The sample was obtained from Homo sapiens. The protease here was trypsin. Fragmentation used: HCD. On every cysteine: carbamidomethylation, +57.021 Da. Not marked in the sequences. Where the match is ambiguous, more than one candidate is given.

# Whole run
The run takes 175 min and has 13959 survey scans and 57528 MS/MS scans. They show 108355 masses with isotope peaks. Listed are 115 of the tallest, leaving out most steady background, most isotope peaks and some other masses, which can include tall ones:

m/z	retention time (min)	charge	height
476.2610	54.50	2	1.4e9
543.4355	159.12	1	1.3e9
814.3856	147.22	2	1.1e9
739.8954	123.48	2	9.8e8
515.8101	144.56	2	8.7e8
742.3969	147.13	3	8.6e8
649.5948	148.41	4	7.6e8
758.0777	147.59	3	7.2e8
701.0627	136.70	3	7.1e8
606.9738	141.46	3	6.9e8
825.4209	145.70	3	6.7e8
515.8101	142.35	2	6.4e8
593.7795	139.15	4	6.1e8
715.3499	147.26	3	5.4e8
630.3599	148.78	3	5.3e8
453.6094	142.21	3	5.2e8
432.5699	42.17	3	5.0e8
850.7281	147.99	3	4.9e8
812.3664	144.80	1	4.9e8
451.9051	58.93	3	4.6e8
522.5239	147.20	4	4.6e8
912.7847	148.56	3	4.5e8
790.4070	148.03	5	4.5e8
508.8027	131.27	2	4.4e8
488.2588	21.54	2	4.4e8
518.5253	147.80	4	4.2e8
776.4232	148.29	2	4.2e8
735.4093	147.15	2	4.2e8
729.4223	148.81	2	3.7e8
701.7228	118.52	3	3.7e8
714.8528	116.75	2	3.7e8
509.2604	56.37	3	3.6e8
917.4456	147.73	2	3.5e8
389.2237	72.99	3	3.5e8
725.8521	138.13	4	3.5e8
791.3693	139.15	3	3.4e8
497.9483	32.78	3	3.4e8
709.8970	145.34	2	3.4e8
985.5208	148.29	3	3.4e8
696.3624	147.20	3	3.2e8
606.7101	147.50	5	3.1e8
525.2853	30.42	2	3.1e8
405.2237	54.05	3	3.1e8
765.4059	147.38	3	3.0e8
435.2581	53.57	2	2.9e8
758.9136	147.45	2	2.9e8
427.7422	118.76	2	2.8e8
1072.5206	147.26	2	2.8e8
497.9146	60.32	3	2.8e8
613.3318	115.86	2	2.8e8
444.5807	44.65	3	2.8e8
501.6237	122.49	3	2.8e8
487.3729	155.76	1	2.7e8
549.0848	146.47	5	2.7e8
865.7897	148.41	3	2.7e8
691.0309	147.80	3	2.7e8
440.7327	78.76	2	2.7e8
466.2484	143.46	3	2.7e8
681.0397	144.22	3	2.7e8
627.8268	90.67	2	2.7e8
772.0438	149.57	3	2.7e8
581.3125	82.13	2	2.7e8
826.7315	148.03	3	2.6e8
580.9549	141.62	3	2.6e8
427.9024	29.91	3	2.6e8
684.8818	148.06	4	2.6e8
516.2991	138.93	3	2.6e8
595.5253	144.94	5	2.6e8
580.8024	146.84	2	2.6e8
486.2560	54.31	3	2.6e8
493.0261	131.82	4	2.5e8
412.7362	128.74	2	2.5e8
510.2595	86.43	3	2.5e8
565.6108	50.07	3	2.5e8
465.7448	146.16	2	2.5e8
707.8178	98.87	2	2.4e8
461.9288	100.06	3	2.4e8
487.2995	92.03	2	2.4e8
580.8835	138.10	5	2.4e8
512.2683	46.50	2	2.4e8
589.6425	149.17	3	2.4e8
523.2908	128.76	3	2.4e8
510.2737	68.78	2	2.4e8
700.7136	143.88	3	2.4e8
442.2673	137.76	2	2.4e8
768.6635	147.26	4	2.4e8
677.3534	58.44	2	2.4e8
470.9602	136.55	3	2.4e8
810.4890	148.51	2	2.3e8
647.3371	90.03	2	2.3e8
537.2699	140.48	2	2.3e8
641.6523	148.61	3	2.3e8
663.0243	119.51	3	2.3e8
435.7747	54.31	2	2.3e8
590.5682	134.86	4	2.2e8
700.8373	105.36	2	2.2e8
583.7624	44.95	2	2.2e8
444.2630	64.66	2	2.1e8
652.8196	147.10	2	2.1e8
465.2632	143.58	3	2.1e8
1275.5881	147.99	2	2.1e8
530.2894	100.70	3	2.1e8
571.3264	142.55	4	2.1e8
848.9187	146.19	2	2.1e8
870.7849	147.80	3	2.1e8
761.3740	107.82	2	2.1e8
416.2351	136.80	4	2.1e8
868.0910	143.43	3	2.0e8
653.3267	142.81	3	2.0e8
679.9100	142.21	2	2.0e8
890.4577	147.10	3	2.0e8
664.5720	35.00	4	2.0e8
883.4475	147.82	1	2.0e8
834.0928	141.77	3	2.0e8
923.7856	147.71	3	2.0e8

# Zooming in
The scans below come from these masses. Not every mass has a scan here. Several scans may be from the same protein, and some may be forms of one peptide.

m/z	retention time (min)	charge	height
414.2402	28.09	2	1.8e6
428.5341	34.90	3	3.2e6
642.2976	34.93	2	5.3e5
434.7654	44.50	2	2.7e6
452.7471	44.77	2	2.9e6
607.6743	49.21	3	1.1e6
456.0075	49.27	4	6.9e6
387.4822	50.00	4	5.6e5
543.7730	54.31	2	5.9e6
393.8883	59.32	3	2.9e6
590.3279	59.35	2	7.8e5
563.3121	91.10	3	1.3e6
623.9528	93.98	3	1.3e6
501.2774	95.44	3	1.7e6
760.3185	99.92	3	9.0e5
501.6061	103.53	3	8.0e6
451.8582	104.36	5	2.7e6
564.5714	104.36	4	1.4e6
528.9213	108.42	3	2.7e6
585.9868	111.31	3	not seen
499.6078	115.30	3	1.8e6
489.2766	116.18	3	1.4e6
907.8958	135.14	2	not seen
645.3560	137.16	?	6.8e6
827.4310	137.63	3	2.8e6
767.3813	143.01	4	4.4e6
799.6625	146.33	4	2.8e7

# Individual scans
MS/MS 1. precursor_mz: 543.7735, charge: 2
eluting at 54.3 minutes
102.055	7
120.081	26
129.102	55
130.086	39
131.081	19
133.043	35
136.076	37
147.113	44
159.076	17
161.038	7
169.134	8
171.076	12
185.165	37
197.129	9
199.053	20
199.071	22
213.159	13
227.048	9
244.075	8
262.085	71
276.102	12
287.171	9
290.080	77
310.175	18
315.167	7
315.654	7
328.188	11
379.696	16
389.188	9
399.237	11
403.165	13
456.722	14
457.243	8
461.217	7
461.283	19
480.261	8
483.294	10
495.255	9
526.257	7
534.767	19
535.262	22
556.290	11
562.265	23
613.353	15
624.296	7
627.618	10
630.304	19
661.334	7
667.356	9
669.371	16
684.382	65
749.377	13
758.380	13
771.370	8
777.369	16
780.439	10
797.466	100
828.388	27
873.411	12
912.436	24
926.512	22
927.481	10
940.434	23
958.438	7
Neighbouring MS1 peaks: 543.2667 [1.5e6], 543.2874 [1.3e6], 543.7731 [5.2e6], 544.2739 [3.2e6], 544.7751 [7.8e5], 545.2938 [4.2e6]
Ranked matches:
- CEIARFYK 99%
Protein: Coronin-1A (CORO1A, P31146) (or a close relative)
Interpreted peaks:
- 102.055: imm E
- 120.081: imm F
- 129.102: y1-18
- 130.086: y1-17
- 133.043: a1
- 136.076: imm Y
- 147.113: y1
- 262.085: a2
- 290.080: b2
- 310.175: y2
- 315.654: b5^2+
- 389.188: b6^2+
- 399.237: y6^2+
- 403.165: b3
- 457.243: y3
- 534.767: precursor-18^2+
- 535.262: precursor-17^2+
- 630.304: b5
- 667.356: y5-17
- 684.382: y5
- 749.377: a6
- 777.369: b6
- 780.439: y6-17
- 797.466: y6
- 912.436: a7
- 926.512: y7
- 940.434: b7

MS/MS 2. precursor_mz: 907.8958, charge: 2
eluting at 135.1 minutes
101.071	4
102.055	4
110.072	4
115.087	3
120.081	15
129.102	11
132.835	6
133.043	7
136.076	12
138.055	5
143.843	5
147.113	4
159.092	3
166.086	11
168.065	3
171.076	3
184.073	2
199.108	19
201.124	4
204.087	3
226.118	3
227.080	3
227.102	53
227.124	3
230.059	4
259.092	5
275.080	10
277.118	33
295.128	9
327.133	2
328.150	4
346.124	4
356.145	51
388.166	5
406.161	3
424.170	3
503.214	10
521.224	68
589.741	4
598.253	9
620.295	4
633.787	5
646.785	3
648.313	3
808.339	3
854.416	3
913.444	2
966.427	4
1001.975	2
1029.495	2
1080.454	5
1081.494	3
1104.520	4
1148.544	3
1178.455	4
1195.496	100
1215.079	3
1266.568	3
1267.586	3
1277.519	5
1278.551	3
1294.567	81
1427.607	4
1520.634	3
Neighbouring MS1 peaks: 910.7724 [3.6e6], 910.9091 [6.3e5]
Ranked matches:
- CNLCYRVNDVPEEF 99%
Protein: Protein transport protein Sec24B (SEC24B, O95487) (or a close relative)
Interpreted peaks:
- 102.055: imm E
- 120.081: imm F
- 133.043: a1
- 136.076: imm Y
- 166.086: y1
- 199.108: internal PE-28
- 227.102: internal PE
- 259.092: internal EE
- 275.080: b2
- 277.118: y2-18
- 295.128: y2
- 356.145: internal PEE
- 388.166: b3
- 406.161: y3-18
- 424.170: y3
- 503.214: y4-18
- 521.224: y4
- 589.741: b9-17^2+
- 598.253: b9^2+
- 620.295: y5
- 966.427: b7
- 1080.454: b8
- 1104.520: y9
- 1178.455: b9-17
- 1195.496: b9
- 1266.568: a10
- 1267.586: y10
- 1277.519: b10-17
- 1294.567: b10
- 1427.607: y11
- 1520.634: b12

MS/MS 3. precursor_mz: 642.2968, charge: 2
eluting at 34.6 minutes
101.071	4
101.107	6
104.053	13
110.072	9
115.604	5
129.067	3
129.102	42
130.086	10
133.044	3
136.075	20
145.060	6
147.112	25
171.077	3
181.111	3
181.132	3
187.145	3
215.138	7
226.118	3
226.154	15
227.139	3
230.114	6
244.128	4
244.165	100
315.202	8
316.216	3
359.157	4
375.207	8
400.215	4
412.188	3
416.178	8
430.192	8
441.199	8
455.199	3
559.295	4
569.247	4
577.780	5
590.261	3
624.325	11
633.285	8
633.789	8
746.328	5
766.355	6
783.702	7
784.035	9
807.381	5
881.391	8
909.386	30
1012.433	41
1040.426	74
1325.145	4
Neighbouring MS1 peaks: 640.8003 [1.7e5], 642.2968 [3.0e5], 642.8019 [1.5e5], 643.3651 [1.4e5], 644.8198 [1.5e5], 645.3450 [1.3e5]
Ranked matches:
- ESQRGMGYMPK 98%
Protein: Coronin-1A (CORO1A, P31146)
Interpreted peaks:
- 101.071: imm Q
- 101.107: imm K
- 104.053: imm M
- 129.102: y1-18
- 130.086: y1-17
- 136.075: imm Y
- 147.112: y1
- 226.154: y2-18
- 227.139: y2-17
- 244.165: y2
- 375.207: y3
- 455.199: b8^2+
- 569.247: b10^2+
- 577.780: y10^2+
- 633.285: precursor-18^2+
- 633.789: precursor-17^2+
- 746.328: b7
- 881.391: a8
- 909.386: b8
- 1012.433: a9
- 1040.426: b9

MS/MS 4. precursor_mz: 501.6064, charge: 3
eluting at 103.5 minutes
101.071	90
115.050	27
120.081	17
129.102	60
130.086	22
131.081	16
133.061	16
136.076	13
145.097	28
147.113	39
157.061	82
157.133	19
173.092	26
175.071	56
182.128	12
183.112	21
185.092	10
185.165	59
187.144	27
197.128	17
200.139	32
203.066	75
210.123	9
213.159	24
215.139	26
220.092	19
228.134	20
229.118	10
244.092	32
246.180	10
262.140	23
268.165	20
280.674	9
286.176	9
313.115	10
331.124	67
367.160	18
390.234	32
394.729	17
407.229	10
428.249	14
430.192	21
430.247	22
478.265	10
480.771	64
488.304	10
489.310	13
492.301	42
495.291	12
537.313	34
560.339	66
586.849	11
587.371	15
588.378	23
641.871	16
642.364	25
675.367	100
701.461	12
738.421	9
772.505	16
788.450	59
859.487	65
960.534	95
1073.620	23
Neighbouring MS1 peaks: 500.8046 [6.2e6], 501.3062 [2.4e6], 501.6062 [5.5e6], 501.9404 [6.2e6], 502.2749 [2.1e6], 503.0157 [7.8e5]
Ranked matches:
- SDQVITAIN[+0.9840]GIKDK 99%
Protein: Polyribonucleotide nucleotidyltransferase 1, mitochondrial (PNPT1, Q8TCS8)
Interpreted peaks:
- 101.071: imm Q
- 129.102: y1-18
- 130.086: y1-17
- 145.097: internal TA-28
- 147.113: y1
- 173.092: internal TA
- 175.071: a2
- 185.165: internal VI-28
- 187.144: internal IT-28
- 197.128: internal IT-18
- 200.139: internal QV-28
- 203.066: b2
- 213.159: internal VI
- 215.139: internal IT
- 228.134: internal QV
- 229.118: internal IN[+0.9840]
- 244.092: internal DQ
- 262.140: y2
- 268.165: internal ITA-18
- 280.674: y5^2+
- 286.176: internal ITA
- 313.115: b3-18
- 331.124: b3
- 390.234: y3
- 394.729: y7^2+
- 430.192: b4
- 430.247: y8^2+
- 480.771: y9^2+
- 537.313: y10^2+
- 560.339: y5
- 586.849: y11^2+
- 641.871: y12-18^2+
- 642.364: y12-17^2+
- 675.367: y6
- 788.450: y7
- 859.487: y8
- 960.534: y9
- 1073.620: y10

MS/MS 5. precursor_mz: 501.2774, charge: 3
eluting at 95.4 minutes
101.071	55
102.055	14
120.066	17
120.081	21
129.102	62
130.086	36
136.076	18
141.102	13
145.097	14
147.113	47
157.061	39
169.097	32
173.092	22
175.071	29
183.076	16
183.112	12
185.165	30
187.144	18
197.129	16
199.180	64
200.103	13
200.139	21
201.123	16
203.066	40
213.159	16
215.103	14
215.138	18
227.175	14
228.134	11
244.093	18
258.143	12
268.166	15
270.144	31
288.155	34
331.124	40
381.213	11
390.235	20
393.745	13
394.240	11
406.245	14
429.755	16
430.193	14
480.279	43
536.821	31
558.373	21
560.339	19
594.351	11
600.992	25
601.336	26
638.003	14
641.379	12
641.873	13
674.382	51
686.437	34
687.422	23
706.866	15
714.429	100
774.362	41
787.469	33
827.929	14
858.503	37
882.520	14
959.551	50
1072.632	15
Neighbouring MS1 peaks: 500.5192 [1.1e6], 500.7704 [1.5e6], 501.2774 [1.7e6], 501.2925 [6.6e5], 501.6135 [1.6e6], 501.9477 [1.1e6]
Compared with scan 4, this peptide measures about 0.99 Da lighter. The peaks in common include that scan's b2, b3, b4, y1, y3 and y5. Moved by the same mass, divided by the ion's charge: that scan's y6 to 674.382, y7 to 787.469, y7^2+ to 394.240, y8 to 858.503, y8^2+ to 429.755.
Ranked matches:
- SDQVITAINGIKDK 99%
Protein: Polyribonucleotide nucleotidyltransferase 1, mitochondrial (PNPT1, Q8TCS8)
Interpreted peaks:
- 101.071: imm Q
- 129.102: y1-18
- 130.086: y1-17
- 147.113: y1
- 175.071: a2
- 203.066: b2
- 331.124: b3
- 390.235: y3
- 394.240: y7^2+
- 429.755: y8^2+
- 430.193: b4
- 480.279: y9^2+
- 536.821: y10^2+
- 560.339: y5
- 641.379: y12-18^2+
- 641.873: y12-17^2+
- 674.382: y6
- 787.469: y7
- 858.503: y8
- 959.551: y9
- 1072.632: y10

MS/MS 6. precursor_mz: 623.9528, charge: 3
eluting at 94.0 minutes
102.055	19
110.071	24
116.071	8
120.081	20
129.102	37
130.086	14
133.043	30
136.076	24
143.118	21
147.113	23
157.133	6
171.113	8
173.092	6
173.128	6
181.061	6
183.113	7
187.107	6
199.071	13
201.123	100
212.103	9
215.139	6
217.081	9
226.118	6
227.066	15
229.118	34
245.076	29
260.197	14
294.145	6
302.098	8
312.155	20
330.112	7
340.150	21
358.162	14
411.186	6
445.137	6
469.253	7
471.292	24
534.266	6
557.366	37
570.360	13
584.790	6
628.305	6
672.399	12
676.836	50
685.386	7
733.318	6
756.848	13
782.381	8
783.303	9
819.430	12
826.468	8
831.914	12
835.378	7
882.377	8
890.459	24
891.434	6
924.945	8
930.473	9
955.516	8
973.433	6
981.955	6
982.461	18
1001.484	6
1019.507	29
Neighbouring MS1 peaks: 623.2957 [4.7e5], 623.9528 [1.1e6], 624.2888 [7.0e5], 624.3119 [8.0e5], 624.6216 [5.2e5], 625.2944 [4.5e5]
Ranked matches:
- EDICPSTHNMDVPNIK 99%
Protein: Eukaryotic translation initiation factor 5A-1 (EIF5A, P63241) (or a close relative)
Interpreted peaks:
- 102.055: a1
- 110.071: imm H
- 129.102: y1-18
- 130.086: y1-17
- 133.043: imm C(cam)
- 147.113: y1
- 217.081: a2
- 227.066: b2-18
- 245.076: b2
- 260.197: y2
- 312.155: internal DVP
- 340.150: b3-18
- 358.162: b3
- 471.292: y4
- 534.266: y9^2+
- 570.360: y5
- 584.790: y10^2+
- 628.305: y11^2+
- 676.836: y12^2+
- 685.386: y6
- 756.848: y13^2+
- 930.473: y8

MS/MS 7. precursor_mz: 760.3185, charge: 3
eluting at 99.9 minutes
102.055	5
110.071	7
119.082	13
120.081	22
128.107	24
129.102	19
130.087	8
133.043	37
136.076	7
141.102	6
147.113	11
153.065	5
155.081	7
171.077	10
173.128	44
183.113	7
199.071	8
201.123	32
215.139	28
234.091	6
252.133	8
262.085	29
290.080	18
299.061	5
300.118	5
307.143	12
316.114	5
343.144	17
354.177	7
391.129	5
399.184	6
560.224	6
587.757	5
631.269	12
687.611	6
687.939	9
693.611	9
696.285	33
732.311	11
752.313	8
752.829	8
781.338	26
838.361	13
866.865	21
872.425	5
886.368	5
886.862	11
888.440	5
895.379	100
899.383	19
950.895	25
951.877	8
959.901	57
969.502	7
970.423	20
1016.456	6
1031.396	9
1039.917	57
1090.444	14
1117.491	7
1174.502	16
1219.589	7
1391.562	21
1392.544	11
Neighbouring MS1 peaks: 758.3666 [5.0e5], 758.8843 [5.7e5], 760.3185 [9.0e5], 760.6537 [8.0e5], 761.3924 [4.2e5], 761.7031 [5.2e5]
Ranked matches:
- VTCEGGNGLGCGFAFCRECK 99%
Protein: E3 ubiquitin-protein ligase parkin (PRKN, O60260)
Interpreted peaks:
- 102.055: imm E
- 120.081: imm F
- 129.102: y1-18
- 130.087: y1-17
- 133.043: imm C(cam)
- 147.113: y1
- 173.128: a2
- 183.113: b2-18
- 201.123: b2
- 234.091: internal TC-28
- 262.085: internal TC
- 290.080: internal CE
- 307.143: y2
- 343.144: b3-18
- 391.129: internal TCE
- 587.757: y9^2+
- 693.611: y18^3+
- 696.285: y11^2+
- 752.313: y5
- 752.829: y12^2+
- 781.338: y13^2+
- 838.361: y14^2+
- 866.865: y15^2+
- 886.368: y16-18^2+
- 886.862: y16-17^2+
- 895.379: y16^2+
- 899.383: y6
- 950.895: y17-18^2+
- 959.901: y17^2+
- 970.423: y7
- 1031.396: y18-17^2+
- 1039.917: y18^2+
- 1090.444: y19^2+
- 1117.491: y8
- 1174.502: y9
- 1391.562: y11

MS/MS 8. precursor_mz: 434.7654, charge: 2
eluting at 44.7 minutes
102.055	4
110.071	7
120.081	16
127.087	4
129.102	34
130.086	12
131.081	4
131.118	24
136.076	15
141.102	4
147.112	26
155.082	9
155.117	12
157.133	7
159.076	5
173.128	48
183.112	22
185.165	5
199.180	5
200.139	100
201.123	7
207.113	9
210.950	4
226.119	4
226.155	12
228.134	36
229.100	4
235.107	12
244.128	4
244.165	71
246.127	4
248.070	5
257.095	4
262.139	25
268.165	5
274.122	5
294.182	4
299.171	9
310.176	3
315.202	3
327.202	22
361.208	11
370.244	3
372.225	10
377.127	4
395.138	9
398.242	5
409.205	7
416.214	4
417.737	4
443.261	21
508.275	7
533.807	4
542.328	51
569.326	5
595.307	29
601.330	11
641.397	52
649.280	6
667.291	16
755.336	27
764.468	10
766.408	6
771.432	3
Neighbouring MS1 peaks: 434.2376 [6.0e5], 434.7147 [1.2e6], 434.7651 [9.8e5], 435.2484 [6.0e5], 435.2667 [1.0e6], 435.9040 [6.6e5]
Ranked matches:
- NLVVAGAPK 99%
Protein: Polyribonucleotide nucleotidyltransferase 1, mitochondrial (PNPT1, Q8TCS8)
Interpreted peaks:
- 129.102: y1-18
- 130.086: y1-17
- 147.112: y1
- 200.139: a2
- 226.119: internal GAP
- 226.155: y2-18
- 228.134: b2
- 244.165: y2
- 299.171: internal VAGA
- 310.176: b3-17
- 315.202: y3
- 327.202: b3
- 372.225: y4
- 443.261: y5
- 542.328: y6
- 641.397: y7

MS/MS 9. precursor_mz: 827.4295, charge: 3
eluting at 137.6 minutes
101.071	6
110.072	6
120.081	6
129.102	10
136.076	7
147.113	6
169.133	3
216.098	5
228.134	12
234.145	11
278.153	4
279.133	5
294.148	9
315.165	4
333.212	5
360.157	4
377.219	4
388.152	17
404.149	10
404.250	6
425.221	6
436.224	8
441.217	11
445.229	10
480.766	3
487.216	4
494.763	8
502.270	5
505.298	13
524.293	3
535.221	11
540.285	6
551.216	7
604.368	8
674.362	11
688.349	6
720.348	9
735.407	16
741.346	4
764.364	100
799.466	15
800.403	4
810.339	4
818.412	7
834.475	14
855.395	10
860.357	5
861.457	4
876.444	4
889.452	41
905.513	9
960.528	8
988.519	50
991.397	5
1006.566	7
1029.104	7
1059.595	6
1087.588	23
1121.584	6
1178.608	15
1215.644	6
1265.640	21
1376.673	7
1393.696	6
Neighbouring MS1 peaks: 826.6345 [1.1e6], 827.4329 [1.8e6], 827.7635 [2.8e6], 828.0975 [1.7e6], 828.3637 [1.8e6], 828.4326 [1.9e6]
Ranked matches:
- LARFADGSAVVQSGDTAVMVTAVSK 99%
Protein: Polyribonucleotide nucleotidyltransferase 1, mitochondrial (PNPT1, Q8TCS8)
Interpreted peaks:
- 101.071: imm Q
- 120.081: imm F
- 129.102: y1-18
- 147.113: y1
- 216.098: internal QS
- 228.134: internal VQ
- 234.145: y2
- 315.165: internal VQS
- 333.212: y3
- 404.250: y4
- 436.224: b9-18^2+
- 445.229: b9^2+
- 494.763: b10^2+
- 505.298: y5
- 604.368: y6
- 674.362: b6
- 688.349: y14-18^2+
- 735.407: y7
- 800.403: b8-18
- 818.412: b8
- 834.475: y8
- 861.457: a9
- 889.452: b9
- 905.513: y9
- 960.528: a10
- 988.519: b10
- 1006.566: y10
- 1059.595: a11
- 1087.588: b11
- 1121.584: y11
- 1178.608: y12
- 1215.644: b12
- 1265.640: y13
- 1376.673: y14-17
- 1393.696: y14

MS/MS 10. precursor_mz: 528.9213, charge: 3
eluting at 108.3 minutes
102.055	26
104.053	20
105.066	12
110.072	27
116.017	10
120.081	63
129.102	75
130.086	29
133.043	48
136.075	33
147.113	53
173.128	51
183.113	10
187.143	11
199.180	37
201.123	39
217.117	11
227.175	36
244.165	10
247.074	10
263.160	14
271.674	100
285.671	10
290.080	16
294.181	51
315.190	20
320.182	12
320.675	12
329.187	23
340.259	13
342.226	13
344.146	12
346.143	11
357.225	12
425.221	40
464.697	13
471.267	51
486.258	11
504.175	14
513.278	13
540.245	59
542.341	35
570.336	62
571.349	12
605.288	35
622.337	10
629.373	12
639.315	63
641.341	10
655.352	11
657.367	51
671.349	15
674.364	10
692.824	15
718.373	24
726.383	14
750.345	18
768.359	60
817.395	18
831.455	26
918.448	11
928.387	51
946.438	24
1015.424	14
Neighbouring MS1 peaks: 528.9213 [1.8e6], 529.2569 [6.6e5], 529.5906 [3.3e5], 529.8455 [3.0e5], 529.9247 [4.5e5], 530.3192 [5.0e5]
Ranked matches:
- SLRNVSCEVDMFK 99%
Protein: Polyribonucleotide nucleotidyltransferase 1, mitochondrial (PNPT1, Q8TCS8)
Interpreted peaks:
- 102.055: imm E
- 104.053: imm M
- 120.081: imm F
- 129.102: y1-18
- 130.086: y1-17
- 133.043: imm C(cam)
- 147.113: y1
- 173.128: a2
- 183.113: b2-18
- 201.123: b2
- 247.074: internal DM
- 285.671: b5^2+
- 290.080: internal CE
- 294.181: y2
- 320.182: b6-18^2+
- 320.675: b6-17^2+
- 329.187: b6^2+
- 344.146: internal EVD
- 346.143: internal VDM
- 357.225: b3
- 425.221: y3
- 464.697: y7^2+
- 471.267: b4
- 504.175: internal CEVD
- 540.245: y4
- 542.341: a5
- 570.336: b5
- 629.373: a6
- 639.315: y5
- 657.367: b6
- 692.824: y11^2+
- 750.345: y6-18
- 768.359: y6
- 817.395: b7
- 918.448: a8
- 928.387: y7
- 946.438: b8
- 1015.424: y8

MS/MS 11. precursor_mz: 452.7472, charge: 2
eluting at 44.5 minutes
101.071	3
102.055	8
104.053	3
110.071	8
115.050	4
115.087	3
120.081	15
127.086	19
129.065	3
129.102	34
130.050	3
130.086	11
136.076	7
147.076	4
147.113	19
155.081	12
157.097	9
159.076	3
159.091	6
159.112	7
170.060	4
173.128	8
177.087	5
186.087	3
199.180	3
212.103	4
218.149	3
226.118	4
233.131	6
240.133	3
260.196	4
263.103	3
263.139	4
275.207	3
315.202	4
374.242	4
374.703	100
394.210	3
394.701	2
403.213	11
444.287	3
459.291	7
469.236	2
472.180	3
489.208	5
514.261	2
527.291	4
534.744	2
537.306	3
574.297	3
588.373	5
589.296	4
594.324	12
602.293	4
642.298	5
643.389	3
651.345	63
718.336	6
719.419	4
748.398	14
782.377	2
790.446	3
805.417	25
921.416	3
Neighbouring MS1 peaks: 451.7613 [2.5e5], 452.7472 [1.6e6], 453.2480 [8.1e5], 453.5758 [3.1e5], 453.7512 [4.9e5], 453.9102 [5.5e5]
Ranked matches:
- VGPGGYNLK 99%
Protein: Polyribonucleotide nucleotidyltransferase 1, mitochondrial (PNPT1, Q8TCS8)
Interpreted peaks:
- 115.050: internal GG
- 127.086: internal GP-28
- 129.102: a2
- 130.086: y1-17
- 136.076: imm Y
- 147.113: y1
- 155.081: internal GP
- 157.097: b2
- 212.103: internal GPG
- 260.196: y2
- 374.242: y3
- 374.703: y7^2+
- 394.701: y8-17^2+
- 403.213: y8^2+
- 489.208: internal PGGYN
- 537.306: y4
- 594.324: y5
- 602.293: internal PGGYNL
- 651.345: y6
- 748.398: y7
- 805.417: y8

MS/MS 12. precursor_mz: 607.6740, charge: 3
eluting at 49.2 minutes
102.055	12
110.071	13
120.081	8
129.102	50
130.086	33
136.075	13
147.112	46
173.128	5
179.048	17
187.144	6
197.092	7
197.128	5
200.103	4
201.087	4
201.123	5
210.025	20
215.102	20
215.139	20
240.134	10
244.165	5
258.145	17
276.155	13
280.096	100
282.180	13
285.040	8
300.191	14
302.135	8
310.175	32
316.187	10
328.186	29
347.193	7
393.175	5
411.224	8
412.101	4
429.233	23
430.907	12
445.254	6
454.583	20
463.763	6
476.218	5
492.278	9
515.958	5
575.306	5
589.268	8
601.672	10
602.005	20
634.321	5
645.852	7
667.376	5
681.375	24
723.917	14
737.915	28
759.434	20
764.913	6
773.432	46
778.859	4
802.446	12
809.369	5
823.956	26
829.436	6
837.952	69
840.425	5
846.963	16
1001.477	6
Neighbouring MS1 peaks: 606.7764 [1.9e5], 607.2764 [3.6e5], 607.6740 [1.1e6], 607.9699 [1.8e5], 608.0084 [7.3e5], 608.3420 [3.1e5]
Ranked matches:
- VTGLNRRELGHGALAEK 99%
Protein: Polyribonucleotide nucleotidyltransferase 1, mitochondrial (PNPT1, Q8TCS8)
Interpreted peaks:
- 102.055: imm E
- 110.071: imm H
- 129.102: y1-18
- 130.086: y1-17
- 147.112: y1
- 173.128: a2
- 201.123: b2
- 240.134: b3-18
- 258.145: b3
- 276.155: y2
- 347.193: y3
- 463.763: b8^2+
- 601.672: precursor-18^3+
- 602.005: precursor-17^3+
- 645.852: b12^2+
- 681.375: b13^2+
- 737.915: b14^2+
- 764.913: b15-17^2+
- 773.432: b15^2+
- 802.446: y15-17^2+
- 829.436: b16-17^2+
- 837.952: b16^2+

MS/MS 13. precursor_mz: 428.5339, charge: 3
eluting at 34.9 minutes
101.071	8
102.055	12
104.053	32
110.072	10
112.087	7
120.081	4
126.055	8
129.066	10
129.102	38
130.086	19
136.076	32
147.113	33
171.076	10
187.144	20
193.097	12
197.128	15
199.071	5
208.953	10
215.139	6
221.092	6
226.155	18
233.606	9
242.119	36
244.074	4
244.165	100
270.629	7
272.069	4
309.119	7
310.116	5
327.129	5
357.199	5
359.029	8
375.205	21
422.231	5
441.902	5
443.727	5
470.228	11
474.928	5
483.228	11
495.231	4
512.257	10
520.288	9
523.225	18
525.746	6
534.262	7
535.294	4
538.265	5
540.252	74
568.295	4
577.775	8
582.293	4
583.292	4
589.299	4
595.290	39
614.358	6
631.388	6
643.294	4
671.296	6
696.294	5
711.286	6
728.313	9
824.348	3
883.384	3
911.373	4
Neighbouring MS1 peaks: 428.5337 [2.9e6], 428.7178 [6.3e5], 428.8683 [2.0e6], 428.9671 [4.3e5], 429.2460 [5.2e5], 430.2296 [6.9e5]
Same neutral mass as scan 3, at another charge and at about the same time. Recurring here: scan 3's y1, y2, y3 and y10^2+.
Ranked matches:
- ESQRGMGYMPK 99%
Protein: Coronin-1A (CORO1A, P31146)
Interpreted peaks:
- 101.071: imm Q
- 102.055: a1
- 104.053: imm M
- 112.087: imm R-17
- 129.102: y1-18
- 130.086: y1-17
- 136.076: imm Y
- 147.113: y1
- 193.097: internal GY-28
- 199.071: b2-18
- 221.092: internal GY
- 226.155: y2-18
- 242.119: b4-18^2+
- 244.165: y2
- 270.629: b5-18^2+
- 327.129: b3-18
- 375.205: y3
- 470.228: y8^2+
- 483.228: b4-18
- 525.746: y9-17^2+
- 534.262: y9^2+
- 538.265: y4
- 540.252: b5-18
- 577.775: y10^2+
- 595.290: y5
- 671.296: b6-18
- 728.313: b7-18

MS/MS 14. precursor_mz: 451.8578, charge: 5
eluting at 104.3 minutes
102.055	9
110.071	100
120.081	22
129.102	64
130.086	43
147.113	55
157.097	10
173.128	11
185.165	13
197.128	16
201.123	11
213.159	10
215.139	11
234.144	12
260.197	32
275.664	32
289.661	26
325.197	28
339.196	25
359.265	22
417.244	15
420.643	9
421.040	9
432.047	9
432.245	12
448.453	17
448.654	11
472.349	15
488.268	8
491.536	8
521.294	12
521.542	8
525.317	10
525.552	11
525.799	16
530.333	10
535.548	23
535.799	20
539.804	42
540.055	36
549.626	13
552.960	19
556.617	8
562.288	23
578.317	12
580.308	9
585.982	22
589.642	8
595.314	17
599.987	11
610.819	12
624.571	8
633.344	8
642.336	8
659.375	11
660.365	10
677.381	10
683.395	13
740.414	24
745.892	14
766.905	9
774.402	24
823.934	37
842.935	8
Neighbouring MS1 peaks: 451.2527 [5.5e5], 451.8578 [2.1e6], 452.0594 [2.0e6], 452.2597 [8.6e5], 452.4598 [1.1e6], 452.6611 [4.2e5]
Ranked matches:
- VGHRQVVNMIRQGGNHLVLK 99%
Protein: SH3 and multiple ankyrin repeat domains protein 2 (SHANK2, Q9UPX8)
Interpreted peaks:
- 110.071: imm H
- 129.102: a2
- 130.086: y1-17
- 147.113: y1
- 157.097: b2
- 185.165: internal LV-28
- 213.159: internal LV
- 260.197: y2
- 289.661: b5^2+
- 339.196: b6^2+
- 359.265: y3
- 420.643: y18^5+
- 432.047: y19^5+
- 432.245: b4-18
- 448.453: precursor-17^5+
- 448.654: precursor-17^5+ M+1
- 472.349: y4
- 521.294: internal HRQV
- 549.626: b15^3+
- 578.317: b5
- 595.314: b16^3+
- 659.375: b6-18
- 677.381: b6
- 683.395: y12^2+
- 740.414: y13^2+
- 823.934: b15^2+

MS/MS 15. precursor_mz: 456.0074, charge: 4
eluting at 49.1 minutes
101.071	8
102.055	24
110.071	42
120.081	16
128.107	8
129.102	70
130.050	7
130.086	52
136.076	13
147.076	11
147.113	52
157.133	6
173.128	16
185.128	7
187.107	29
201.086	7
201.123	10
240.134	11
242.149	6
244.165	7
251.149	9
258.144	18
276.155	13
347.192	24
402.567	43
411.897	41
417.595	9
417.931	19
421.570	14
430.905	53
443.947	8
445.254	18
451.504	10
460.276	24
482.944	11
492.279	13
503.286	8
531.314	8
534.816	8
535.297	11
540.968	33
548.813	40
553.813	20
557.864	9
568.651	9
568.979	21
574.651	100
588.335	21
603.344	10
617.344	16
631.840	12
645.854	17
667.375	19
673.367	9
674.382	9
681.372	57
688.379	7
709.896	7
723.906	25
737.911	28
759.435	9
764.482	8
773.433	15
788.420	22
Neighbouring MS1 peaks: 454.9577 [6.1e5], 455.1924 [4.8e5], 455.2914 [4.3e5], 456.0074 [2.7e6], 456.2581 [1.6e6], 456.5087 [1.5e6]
The same neutral mass as scan 12, at another charge and at about the same time. Shared peaks include scan 12's b3, b12^2+, b13^2+, b14^2+, b15^2+, y1, y2 and y3.
Ranked matches:
- VTGLNRRELGHGALAEK 99%
Protein: Polyribonucleotide nucleotidyltransferase 1, mitochondrial (PNPT1, Q8TCS8)
Interpreted peaks:
- 102.055: imm E
- 110.071: imm H
- 129.102: y1-18
- 130.086: y1-17
- 147.113: y1
- 157.133: internal AL-28
- 173.128: a2
- 185.128: internal AL
- 201.086: internal AE
- 201.123: b2
- 240.134: b3-18
- 242.149: internal GAL
- 258.144: b3
- 276.155: y2
- 347.192: y3
- 411.897: b11^3+
- 430.905: b12^3+
- 451.504: precursor-18^4+
- 460.276: y4
- 492.279: b14^3+
- 531.314: y5
- 540.968: y15^3+
- 548.813: b10^2+
- 574.651: y16^3+
- 588.335: y6
- 617.344: b11^2+
- 645.854: b12^2+
- 681.372: b13^2+
- 737.911: b14^2+
- 773.433: b15^2+

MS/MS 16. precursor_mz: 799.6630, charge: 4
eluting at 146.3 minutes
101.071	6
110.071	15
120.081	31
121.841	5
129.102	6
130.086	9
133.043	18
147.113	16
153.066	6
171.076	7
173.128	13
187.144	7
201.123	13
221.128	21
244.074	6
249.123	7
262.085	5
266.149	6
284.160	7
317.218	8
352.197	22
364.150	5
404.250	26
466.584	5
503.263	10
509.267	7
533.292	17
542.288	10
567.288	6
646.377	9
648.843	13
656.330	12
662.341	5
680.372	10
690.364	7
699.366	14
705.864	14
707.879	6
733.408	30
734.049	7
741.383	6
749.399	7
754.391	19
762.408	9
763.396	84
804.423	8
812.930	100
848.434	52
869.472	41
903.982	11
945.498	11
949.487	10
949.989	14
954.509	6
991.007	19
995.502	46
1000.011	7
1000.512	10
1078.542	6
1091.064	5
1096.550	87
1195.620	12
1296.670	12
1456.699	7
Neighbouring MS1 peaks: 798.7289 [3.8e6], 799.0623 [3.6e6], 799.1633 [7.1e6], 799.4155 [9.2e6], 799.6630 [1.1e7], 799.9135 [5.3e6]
Ranked matches:
- TLHGSALFQRGQTQVLCTVTFDSLESGIK isolated at M+2 99%
Protein: Polyribonucleotide nucleotidyltransferase 1, mitochondrial (PNPT1, Q8TCS8)
Interpreted peaks:
- 101.071: imm Q
- 110.071: imm H
- 120.081: imm F
- 129.102: y1-18
- 130.086: y1-17
- 133.043: imm C(cam)
- 147.113: y1
- 173.128: internal TV-28
- 187.144: a2
- 201.123: internal TV
- 221.128: internal TF-28
- 244.074: internal CT-18
- 249.123: internal TF
- 262.085: internal CT
- 317.218: y3
- 352.197: b3
- 364.150: internal TFD
- 404.250: y4
- 466.584: b13^3+
- 509.267: b14^3+
- 533.292: y5
- 542.288: b15^3+
- 567.288: b6
- 646.377: y6
- 648.843: b12^2+
- 680.372: b7
- 690.364: b13-18^2+
- 699.366: b13^2+
- 733.408: y7
- 754.391: b14-18^2+
- 763.396: b14^2+
- 804.423: b15-17^2+
- 812.930: b15^2+
- 848.434: y8
- 869.472: b16^2+
- 949.487: b17^2+
- 949.989: b17^2+ M+1
- 991.007: b18-18^2+
- 995.502: y9
- 1000.011: b18^2+
- 1000.512: b18^2+ M+1
- 1078.542: y10-18
- 1091.064: b20-18^2+
- 1096.550: y10
- 1195.620: y11
- 1296.670: b12
- 1456.699: y13

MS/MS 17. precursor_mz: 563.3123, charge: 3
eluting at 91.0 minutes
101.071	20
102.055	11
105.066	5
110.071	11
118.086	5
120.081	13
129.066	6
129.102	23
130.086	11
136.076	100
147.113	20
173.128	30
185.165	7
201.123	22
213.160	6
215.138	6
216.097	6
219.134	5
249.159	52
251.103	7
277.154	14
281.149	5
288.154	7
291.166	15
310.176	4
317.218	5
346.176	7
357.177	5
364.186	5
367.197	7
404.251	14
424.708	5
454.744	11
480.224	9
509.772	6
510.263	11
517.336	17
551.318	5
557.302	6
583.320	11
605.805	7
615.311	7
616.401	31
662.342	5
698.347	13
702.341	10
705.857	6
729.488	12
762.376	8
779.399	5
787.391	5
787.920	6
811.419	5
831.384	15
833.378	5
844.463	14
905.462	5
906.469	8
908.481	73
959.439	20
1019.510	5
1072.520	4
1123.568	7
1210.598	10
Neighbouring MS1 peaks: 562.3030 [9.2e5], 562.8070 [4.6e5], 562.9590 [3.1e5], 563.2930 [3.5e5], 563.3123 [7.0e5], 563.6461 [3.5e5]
Ranked matches:
- ISREESEQIVLIGSK 99%
Protein: Tyrosine-protein kinase SYK (SYK, P43405)
Interpreted peaks:
- 101.071: imm Q
- 102.055: imm E
- 129.102: y1-18
- 130.086: y1-17
- 147.113: y1
- 173.128: a2
- 201.123: b2
- 291.166: y3
- 404.251: y4
- 480.224: b8^2+
- 517.336: y5
- 557.302: precursor-18^3+
- 615.311: b5
- 616.401: y6
- 702.341: b6
- 729.488: y7
- 779.399: y14-17^2+
- 787.920: y14^2+
- 831.384: b7
- 844.463: precursor^2+
- 959.439: b8
- 1072.520: b9

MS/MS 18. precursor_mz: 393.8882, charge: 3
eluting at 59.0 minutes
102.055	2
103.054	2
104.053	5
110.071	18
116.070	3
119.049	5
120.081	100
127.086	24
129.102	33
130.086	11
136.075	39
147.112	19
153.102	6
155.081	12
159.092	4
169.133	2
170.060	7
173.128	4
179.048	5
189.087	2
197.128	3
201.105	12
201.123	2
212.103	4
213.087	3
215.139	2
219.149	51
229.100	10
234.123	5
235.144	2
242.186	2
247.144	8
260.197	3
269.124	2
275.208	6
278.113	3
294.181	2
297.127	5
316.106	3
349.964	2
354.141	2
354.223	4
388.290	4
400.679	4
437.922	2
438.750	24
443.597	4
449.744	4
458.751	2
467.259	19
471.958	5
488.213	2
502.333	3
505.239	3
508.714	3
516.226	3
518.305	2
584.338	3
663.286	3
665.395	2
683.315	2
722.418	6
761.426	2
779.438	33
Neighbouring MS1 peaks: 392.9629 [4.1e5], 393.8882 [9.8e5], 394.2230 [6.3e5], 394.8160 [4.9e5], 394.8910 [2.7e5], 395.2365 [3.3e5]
Ranked matches:
- FVGPGGYNLKK 99%
Protein: Polyribonucleotide nucleotidyltransferase 1, mitochondrial (PNPT1, Q8TCS8)
Interpreted peaks:
- 120.081: imm F
- 127.086: internal GP-28
- 129.102: y1-18
- 130.086: y1-17
- 136.075: imm Y
- 147.112: y1
- 155.081: internal GP
- 212.103: internal GPG
- 219.149: a2
- 242.186: internal LK
- 247.144: b2
- 269.124: internal GPGG
- 275.208: y2
- 278.113: internal YN
- 388.290: y3
- 438.750: y8^2+
- 458.751: y9-17^2+
- 467.259: y9^2+
- 502.333: y4
- 665.395: y5
- 722.418: y6
- 779.438: y7

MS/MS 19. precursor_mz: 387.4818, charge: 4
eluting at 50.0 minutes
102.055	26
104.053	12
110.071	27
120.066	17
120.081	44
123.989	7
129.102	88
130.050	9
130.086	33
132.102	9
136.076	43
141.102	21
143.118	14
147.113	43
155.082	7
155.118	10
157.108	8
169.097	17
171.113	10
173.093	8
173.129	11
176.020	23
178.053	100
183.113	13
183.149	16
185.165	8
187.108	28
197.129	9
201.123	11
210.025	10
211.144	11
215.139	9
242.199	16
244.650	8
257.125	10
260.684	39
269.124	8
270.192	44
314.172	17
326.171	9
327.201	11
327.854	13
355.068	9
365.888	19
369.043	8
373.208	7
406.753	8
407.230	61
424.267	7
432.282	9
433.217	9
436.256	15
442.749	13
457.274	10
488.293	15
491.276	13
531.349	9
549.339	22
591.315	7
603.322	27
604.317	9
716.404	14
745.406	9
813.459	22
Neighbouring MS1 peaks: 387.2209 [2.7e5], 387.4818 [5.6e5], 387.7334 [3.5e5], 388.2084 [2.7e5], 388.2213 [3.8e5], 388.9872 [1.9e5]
Ranked matches:
- QVKPLPAPLDGQRK 99%
Protein: U4/U6 small nuclear ribonucleoprotein Prp31 (PRPF31, Q8WWY3)
Interpreted peaks:
- 129.102: y1-18
- 130.086: y1-17
- 147.113: y1
- 244.650: y4^2+
- 326.171: internal PLD
- 327.854: y9^3+
- 407.230: y7^2+
- 436.256: b4-17
- 442.749: y8^2+
- 488.293: y4
- 491.276: y9^2+
- 549.339: b5-17
- 603.322: y5
- 716.404: y6
- 813.459: y7

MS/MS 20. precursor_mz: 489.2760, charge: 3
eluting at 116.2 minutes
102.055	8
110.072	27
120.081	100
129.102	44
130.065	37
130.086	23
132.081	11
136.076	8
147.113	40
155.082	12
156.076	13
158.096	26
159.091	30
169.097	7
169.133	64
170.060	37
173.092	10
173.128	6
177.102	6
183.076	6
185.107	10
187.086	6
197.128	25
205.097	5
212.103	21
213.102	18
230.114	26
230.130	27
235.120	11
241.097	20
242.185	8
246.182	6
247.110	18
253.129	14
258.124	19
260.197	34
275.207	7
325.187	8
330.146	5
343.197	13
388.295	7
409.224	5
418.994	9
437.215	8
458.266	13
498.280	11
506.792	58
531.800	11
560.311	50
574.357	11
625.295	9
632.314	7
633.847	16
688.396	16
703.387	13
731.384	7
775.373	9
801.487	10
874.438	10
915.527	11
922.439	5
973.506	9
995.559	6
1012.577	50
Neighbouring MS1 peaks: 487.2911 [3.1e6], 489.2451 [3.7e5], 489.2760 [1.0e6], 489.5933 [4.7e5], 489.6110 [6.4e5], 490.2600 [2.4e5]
Ranked matches:
- WAPVPNLNADLKK 99%
Protein: Protein transport protein Sec24B (SEC24B, O95487)
Interpreted peaks:
- 129.102: y1-18
- 130.086: y1-17
- 147.113: y1
- 159.091: imm W
- 230.130: a2
- 258.124: b2
- 275.207: y2
- 325.187: internal PNL
- 388.295: y3
- 458.266: y8^2+
- 498.280: y9-17^2+
- 506.792: y9^2+
- 574.357: y5
- 625.295: internal PNLNAD
- 688.396: y6
- 801.487: y7
- 915.527: y8
- 995.559: y9-17
- 1012.577: y9

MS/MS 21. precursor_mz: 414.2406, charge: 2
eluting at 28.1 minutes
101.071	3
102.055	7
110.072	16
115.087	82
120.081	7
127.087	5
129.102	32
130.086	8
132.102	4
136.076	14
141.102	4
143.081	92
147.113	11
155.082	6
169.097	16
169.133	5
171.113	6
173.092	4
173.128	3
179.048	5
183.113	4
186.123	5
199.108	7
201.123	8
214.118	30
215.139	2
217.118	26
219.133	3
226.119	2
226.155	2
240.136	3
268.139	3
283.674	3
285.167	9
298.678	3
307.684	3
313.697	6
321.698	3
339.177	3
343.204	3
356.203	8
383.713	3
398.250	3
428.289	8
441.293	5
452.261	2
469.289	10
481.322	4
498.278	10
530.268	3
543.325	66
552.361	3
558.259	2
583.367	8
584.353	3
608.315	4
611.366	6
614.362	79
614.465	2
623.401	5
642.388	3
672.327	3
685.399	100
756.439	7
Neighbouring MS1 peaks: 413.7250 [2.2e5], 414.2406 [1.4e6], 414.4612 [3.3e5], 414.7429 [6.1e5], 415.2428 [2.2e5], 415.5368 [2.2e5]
Ranked matches:
- AAAAGRIPT 99%
Protein: Polyribonucleotide nucleotidyltransferase 1, mitochondrial (PNPT1, Q8TCS8)
Interpreted peaks:
- 102.055: y1-18
- 115.087: a2
- 143.081: b2
- 186.123: a3
- 199.108: y2-18
- 214.118: b3
- 217.118: y2
- 285.167: internal AGR
- 298.678: y6-18^2+
- 307.684: y6^2+
- 343.204: y7^2+
- 356.203: internal AAGR
- 398.250: internal AGRI
- 498.278: b6
- 543.325: y5
- 583.367: a7
- 611.366: b7
- 614.362: y6
- 685.399: y7
- 756.439: y8

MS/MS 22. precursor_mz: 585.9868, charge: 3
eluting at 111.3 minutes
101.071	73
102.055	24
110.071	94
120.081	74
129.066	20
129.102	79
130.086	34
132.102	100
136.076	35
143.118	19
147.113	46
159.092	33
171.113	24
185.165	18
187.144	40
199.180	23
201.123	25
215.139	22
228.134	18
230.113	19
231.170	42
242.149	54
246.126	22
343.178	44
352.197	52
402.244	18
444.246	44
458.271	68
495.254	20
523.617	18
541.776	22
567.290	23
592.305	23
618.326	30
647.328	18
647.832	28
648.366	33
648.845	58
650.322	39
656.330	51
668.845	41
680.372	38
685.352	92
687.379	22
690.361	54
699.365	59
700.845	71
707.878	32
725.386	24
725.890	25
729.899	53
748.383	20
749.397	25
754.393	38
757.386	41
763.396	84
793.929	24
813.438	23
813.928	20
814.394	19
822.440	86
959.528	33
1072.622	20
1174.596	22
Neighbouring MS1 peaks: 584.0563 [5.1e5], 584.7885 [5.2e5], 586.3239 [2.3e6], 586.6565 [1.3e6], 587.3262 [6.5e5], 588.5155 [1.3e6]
Ranked matches:
- TLHGSALFQRGQTQVL 99%
Protein: Polyribonucleotide nucleotidyltransferase 1, mitochondrial (PNPT1, Q8TCS8)
Interpreted peaks:
- 101.071: imm Q
- 110.071: imm H
- 120.081: imm F
- 132.102: y1
- 187.144: a2
- 215.139: b2
- 231.170: y2
- 352.197: b3
- 567.290: b6
- 648.845: b12^2+
- 680.372: b7
- 690.361: b13-18^2+
- 699.365: b13^2+
- 754.393: b14-18^2+
- 763.396: b14^2+

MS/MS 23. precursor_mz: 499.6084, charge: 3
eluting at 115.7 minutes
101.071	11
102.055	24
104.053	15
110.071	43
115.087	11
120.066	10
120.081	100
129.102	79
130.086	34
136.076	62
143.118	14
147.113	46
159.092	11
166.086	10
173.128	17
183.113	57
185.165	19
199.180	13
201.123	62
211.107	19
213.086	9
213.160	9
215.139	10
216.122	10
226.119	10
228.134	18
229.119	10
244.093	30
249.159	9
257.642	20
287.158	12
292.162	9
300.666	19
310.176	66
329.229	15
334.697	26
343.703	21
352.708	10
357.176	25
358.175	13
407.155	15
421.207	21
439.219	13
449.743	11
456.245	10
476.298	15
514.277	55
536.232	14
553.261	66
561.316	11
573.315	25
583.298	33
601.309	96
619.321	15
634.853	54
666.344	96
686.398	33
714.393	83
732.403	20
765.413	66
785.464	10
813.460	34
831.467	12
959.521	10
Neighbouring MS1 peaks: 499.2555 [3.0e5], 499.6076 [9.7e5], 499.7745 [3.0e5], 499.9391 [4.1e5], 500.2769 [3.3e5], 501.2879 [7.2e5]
Ranked matches:
- EVFRSIVLNEYK 99%
Protein: Polyribonucleotide nucleotidyltransferase 1, mitochondrial (PNPT1, Q8TCS8)
Interpreted peaks:
- 102.055: a1
- 120.081: imm F
- 129.102: y1-18
- 130.086: y1-17
- 136.076: imm Y
- 147.113: y1
- 185.165: internal IV-28
- 201.123: a2
- 211.107: b2-18
- 213.160: internal IV
- 228.134: internal LN
- 229.119: b2
- 244.093: internal NE
- 257.642: b4-18^2+
- 310.176: y2
- 357.176: internal LNE
- 358.175: b3-18
- 407.155: internal NEY
- 421.207: y3-18
- 439.219: y3
- 456.245: internal VLNE
- 514.277: b4-18
- 536.232: y4-17
- 553.261: y4
- 561.316: y9^2+
- 601.309: b5-18
- 619.321: b5
- 634.853: y10^2+
- 666.344: y5
- 714.393: b6-18
- 732.403: b6
- 765.413: y6
- 813.460: b7-18
- 831.467: b7

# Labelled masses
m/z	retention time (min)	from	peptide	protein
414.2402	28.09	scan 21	AAAAGRIPT	PNPT1
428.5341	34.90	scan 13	ESQRGMGYMPK	CORO1A
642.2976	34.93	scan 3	ESQRGMGYMPK	CORO1A
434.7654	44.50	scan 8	NLVVAGAPK	PNPT1
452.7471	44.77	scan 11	VGPGGYNLK	PNPT1
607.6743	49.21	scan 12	VTGLNRRELGHGALAEK	PNPT1
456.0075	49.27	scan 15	VTGLNRRELGHGALAEK	PNPT1
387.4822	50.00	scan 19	QVKPLPAPLDGQRK	PRPF31
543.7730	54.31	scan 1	CEIARFYK	CORO1A (or a close relative)
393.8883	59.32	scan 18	FVGPGGYNLKK	PNPT1
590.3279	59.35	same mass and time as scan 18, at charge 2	FVGPGGYNLKK	PNPT1
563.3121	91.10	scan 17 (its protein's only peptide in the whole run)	ISREESEQIVLIGSK	SYK (rests on one peptide)
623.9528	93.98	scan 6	EDICPSTHNMDVPNIK	EIF5A (or a close relative)
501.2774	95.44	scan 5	SDQVITAINGIKDK	PNPT1
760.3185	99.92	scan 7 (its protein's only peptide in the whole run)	VTCEGGNGLGCGFAFCRECK	PRKN (rests on one peptide)
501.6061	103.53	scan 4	SDQVITAIN[+0.9840]GIKDK	PNPT1
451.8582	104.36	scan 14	VGHRQVVNMIRQGGNHLVLK	SHANK2
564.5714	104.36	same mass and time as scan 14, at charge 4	VGHRQVVNMIRQGGNHLVLK	SHANK2
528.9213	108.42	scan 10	SLRNVSCEVDMFK	PNPT1
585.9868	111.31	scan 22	TLHGSALFQRGQTQVL	PNPT1
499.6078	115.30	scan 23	EVFRSIVLNEYK	PNPT1
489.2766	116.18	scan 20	WAPVPNLNADLKK	SEC24B
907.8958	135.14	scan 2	CNLCYRVNDVPEEF	SEC24B (or a close relative)
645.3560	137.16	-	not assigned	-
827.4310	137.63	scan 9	LARFADGSAVVQSGDTAVMVTAVSK	PNPT1
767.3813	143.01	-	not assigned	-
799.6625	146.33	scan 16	TLHGSALFQRGQTQVLCTVTFDSLESGIK isolated at M+2	PNPT1

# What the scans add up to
- Scans 1, 3 and 13: 2 peptides of Coronin-1A (CORO1A, P31146). These scans cover residues 314-324 and 332-339 of its 461 residues. 1 of the peptides could also come from a close relative.
- Scans 2 and 20: 2 peptides of Protein transport protein Sec24B (SEC24B, O95487). These scans cover residues 540-552 and 626-639 of its 1268 residues. 1 of the peptides could also come from a close relative.
- Scans 4, 5, 8, 9, 10, 11, 12, 15, 16, 18, 21, 22 and 23: 11 peptides of Polyribonucleotide nucleotidyltransferase 1, mitochondrial (PNPT1, Q8TCS8). These scans cover residues 63-87, 106-114, 215-223, 346-357, 366-421, 440-456 and 620-630 of its 783 residues.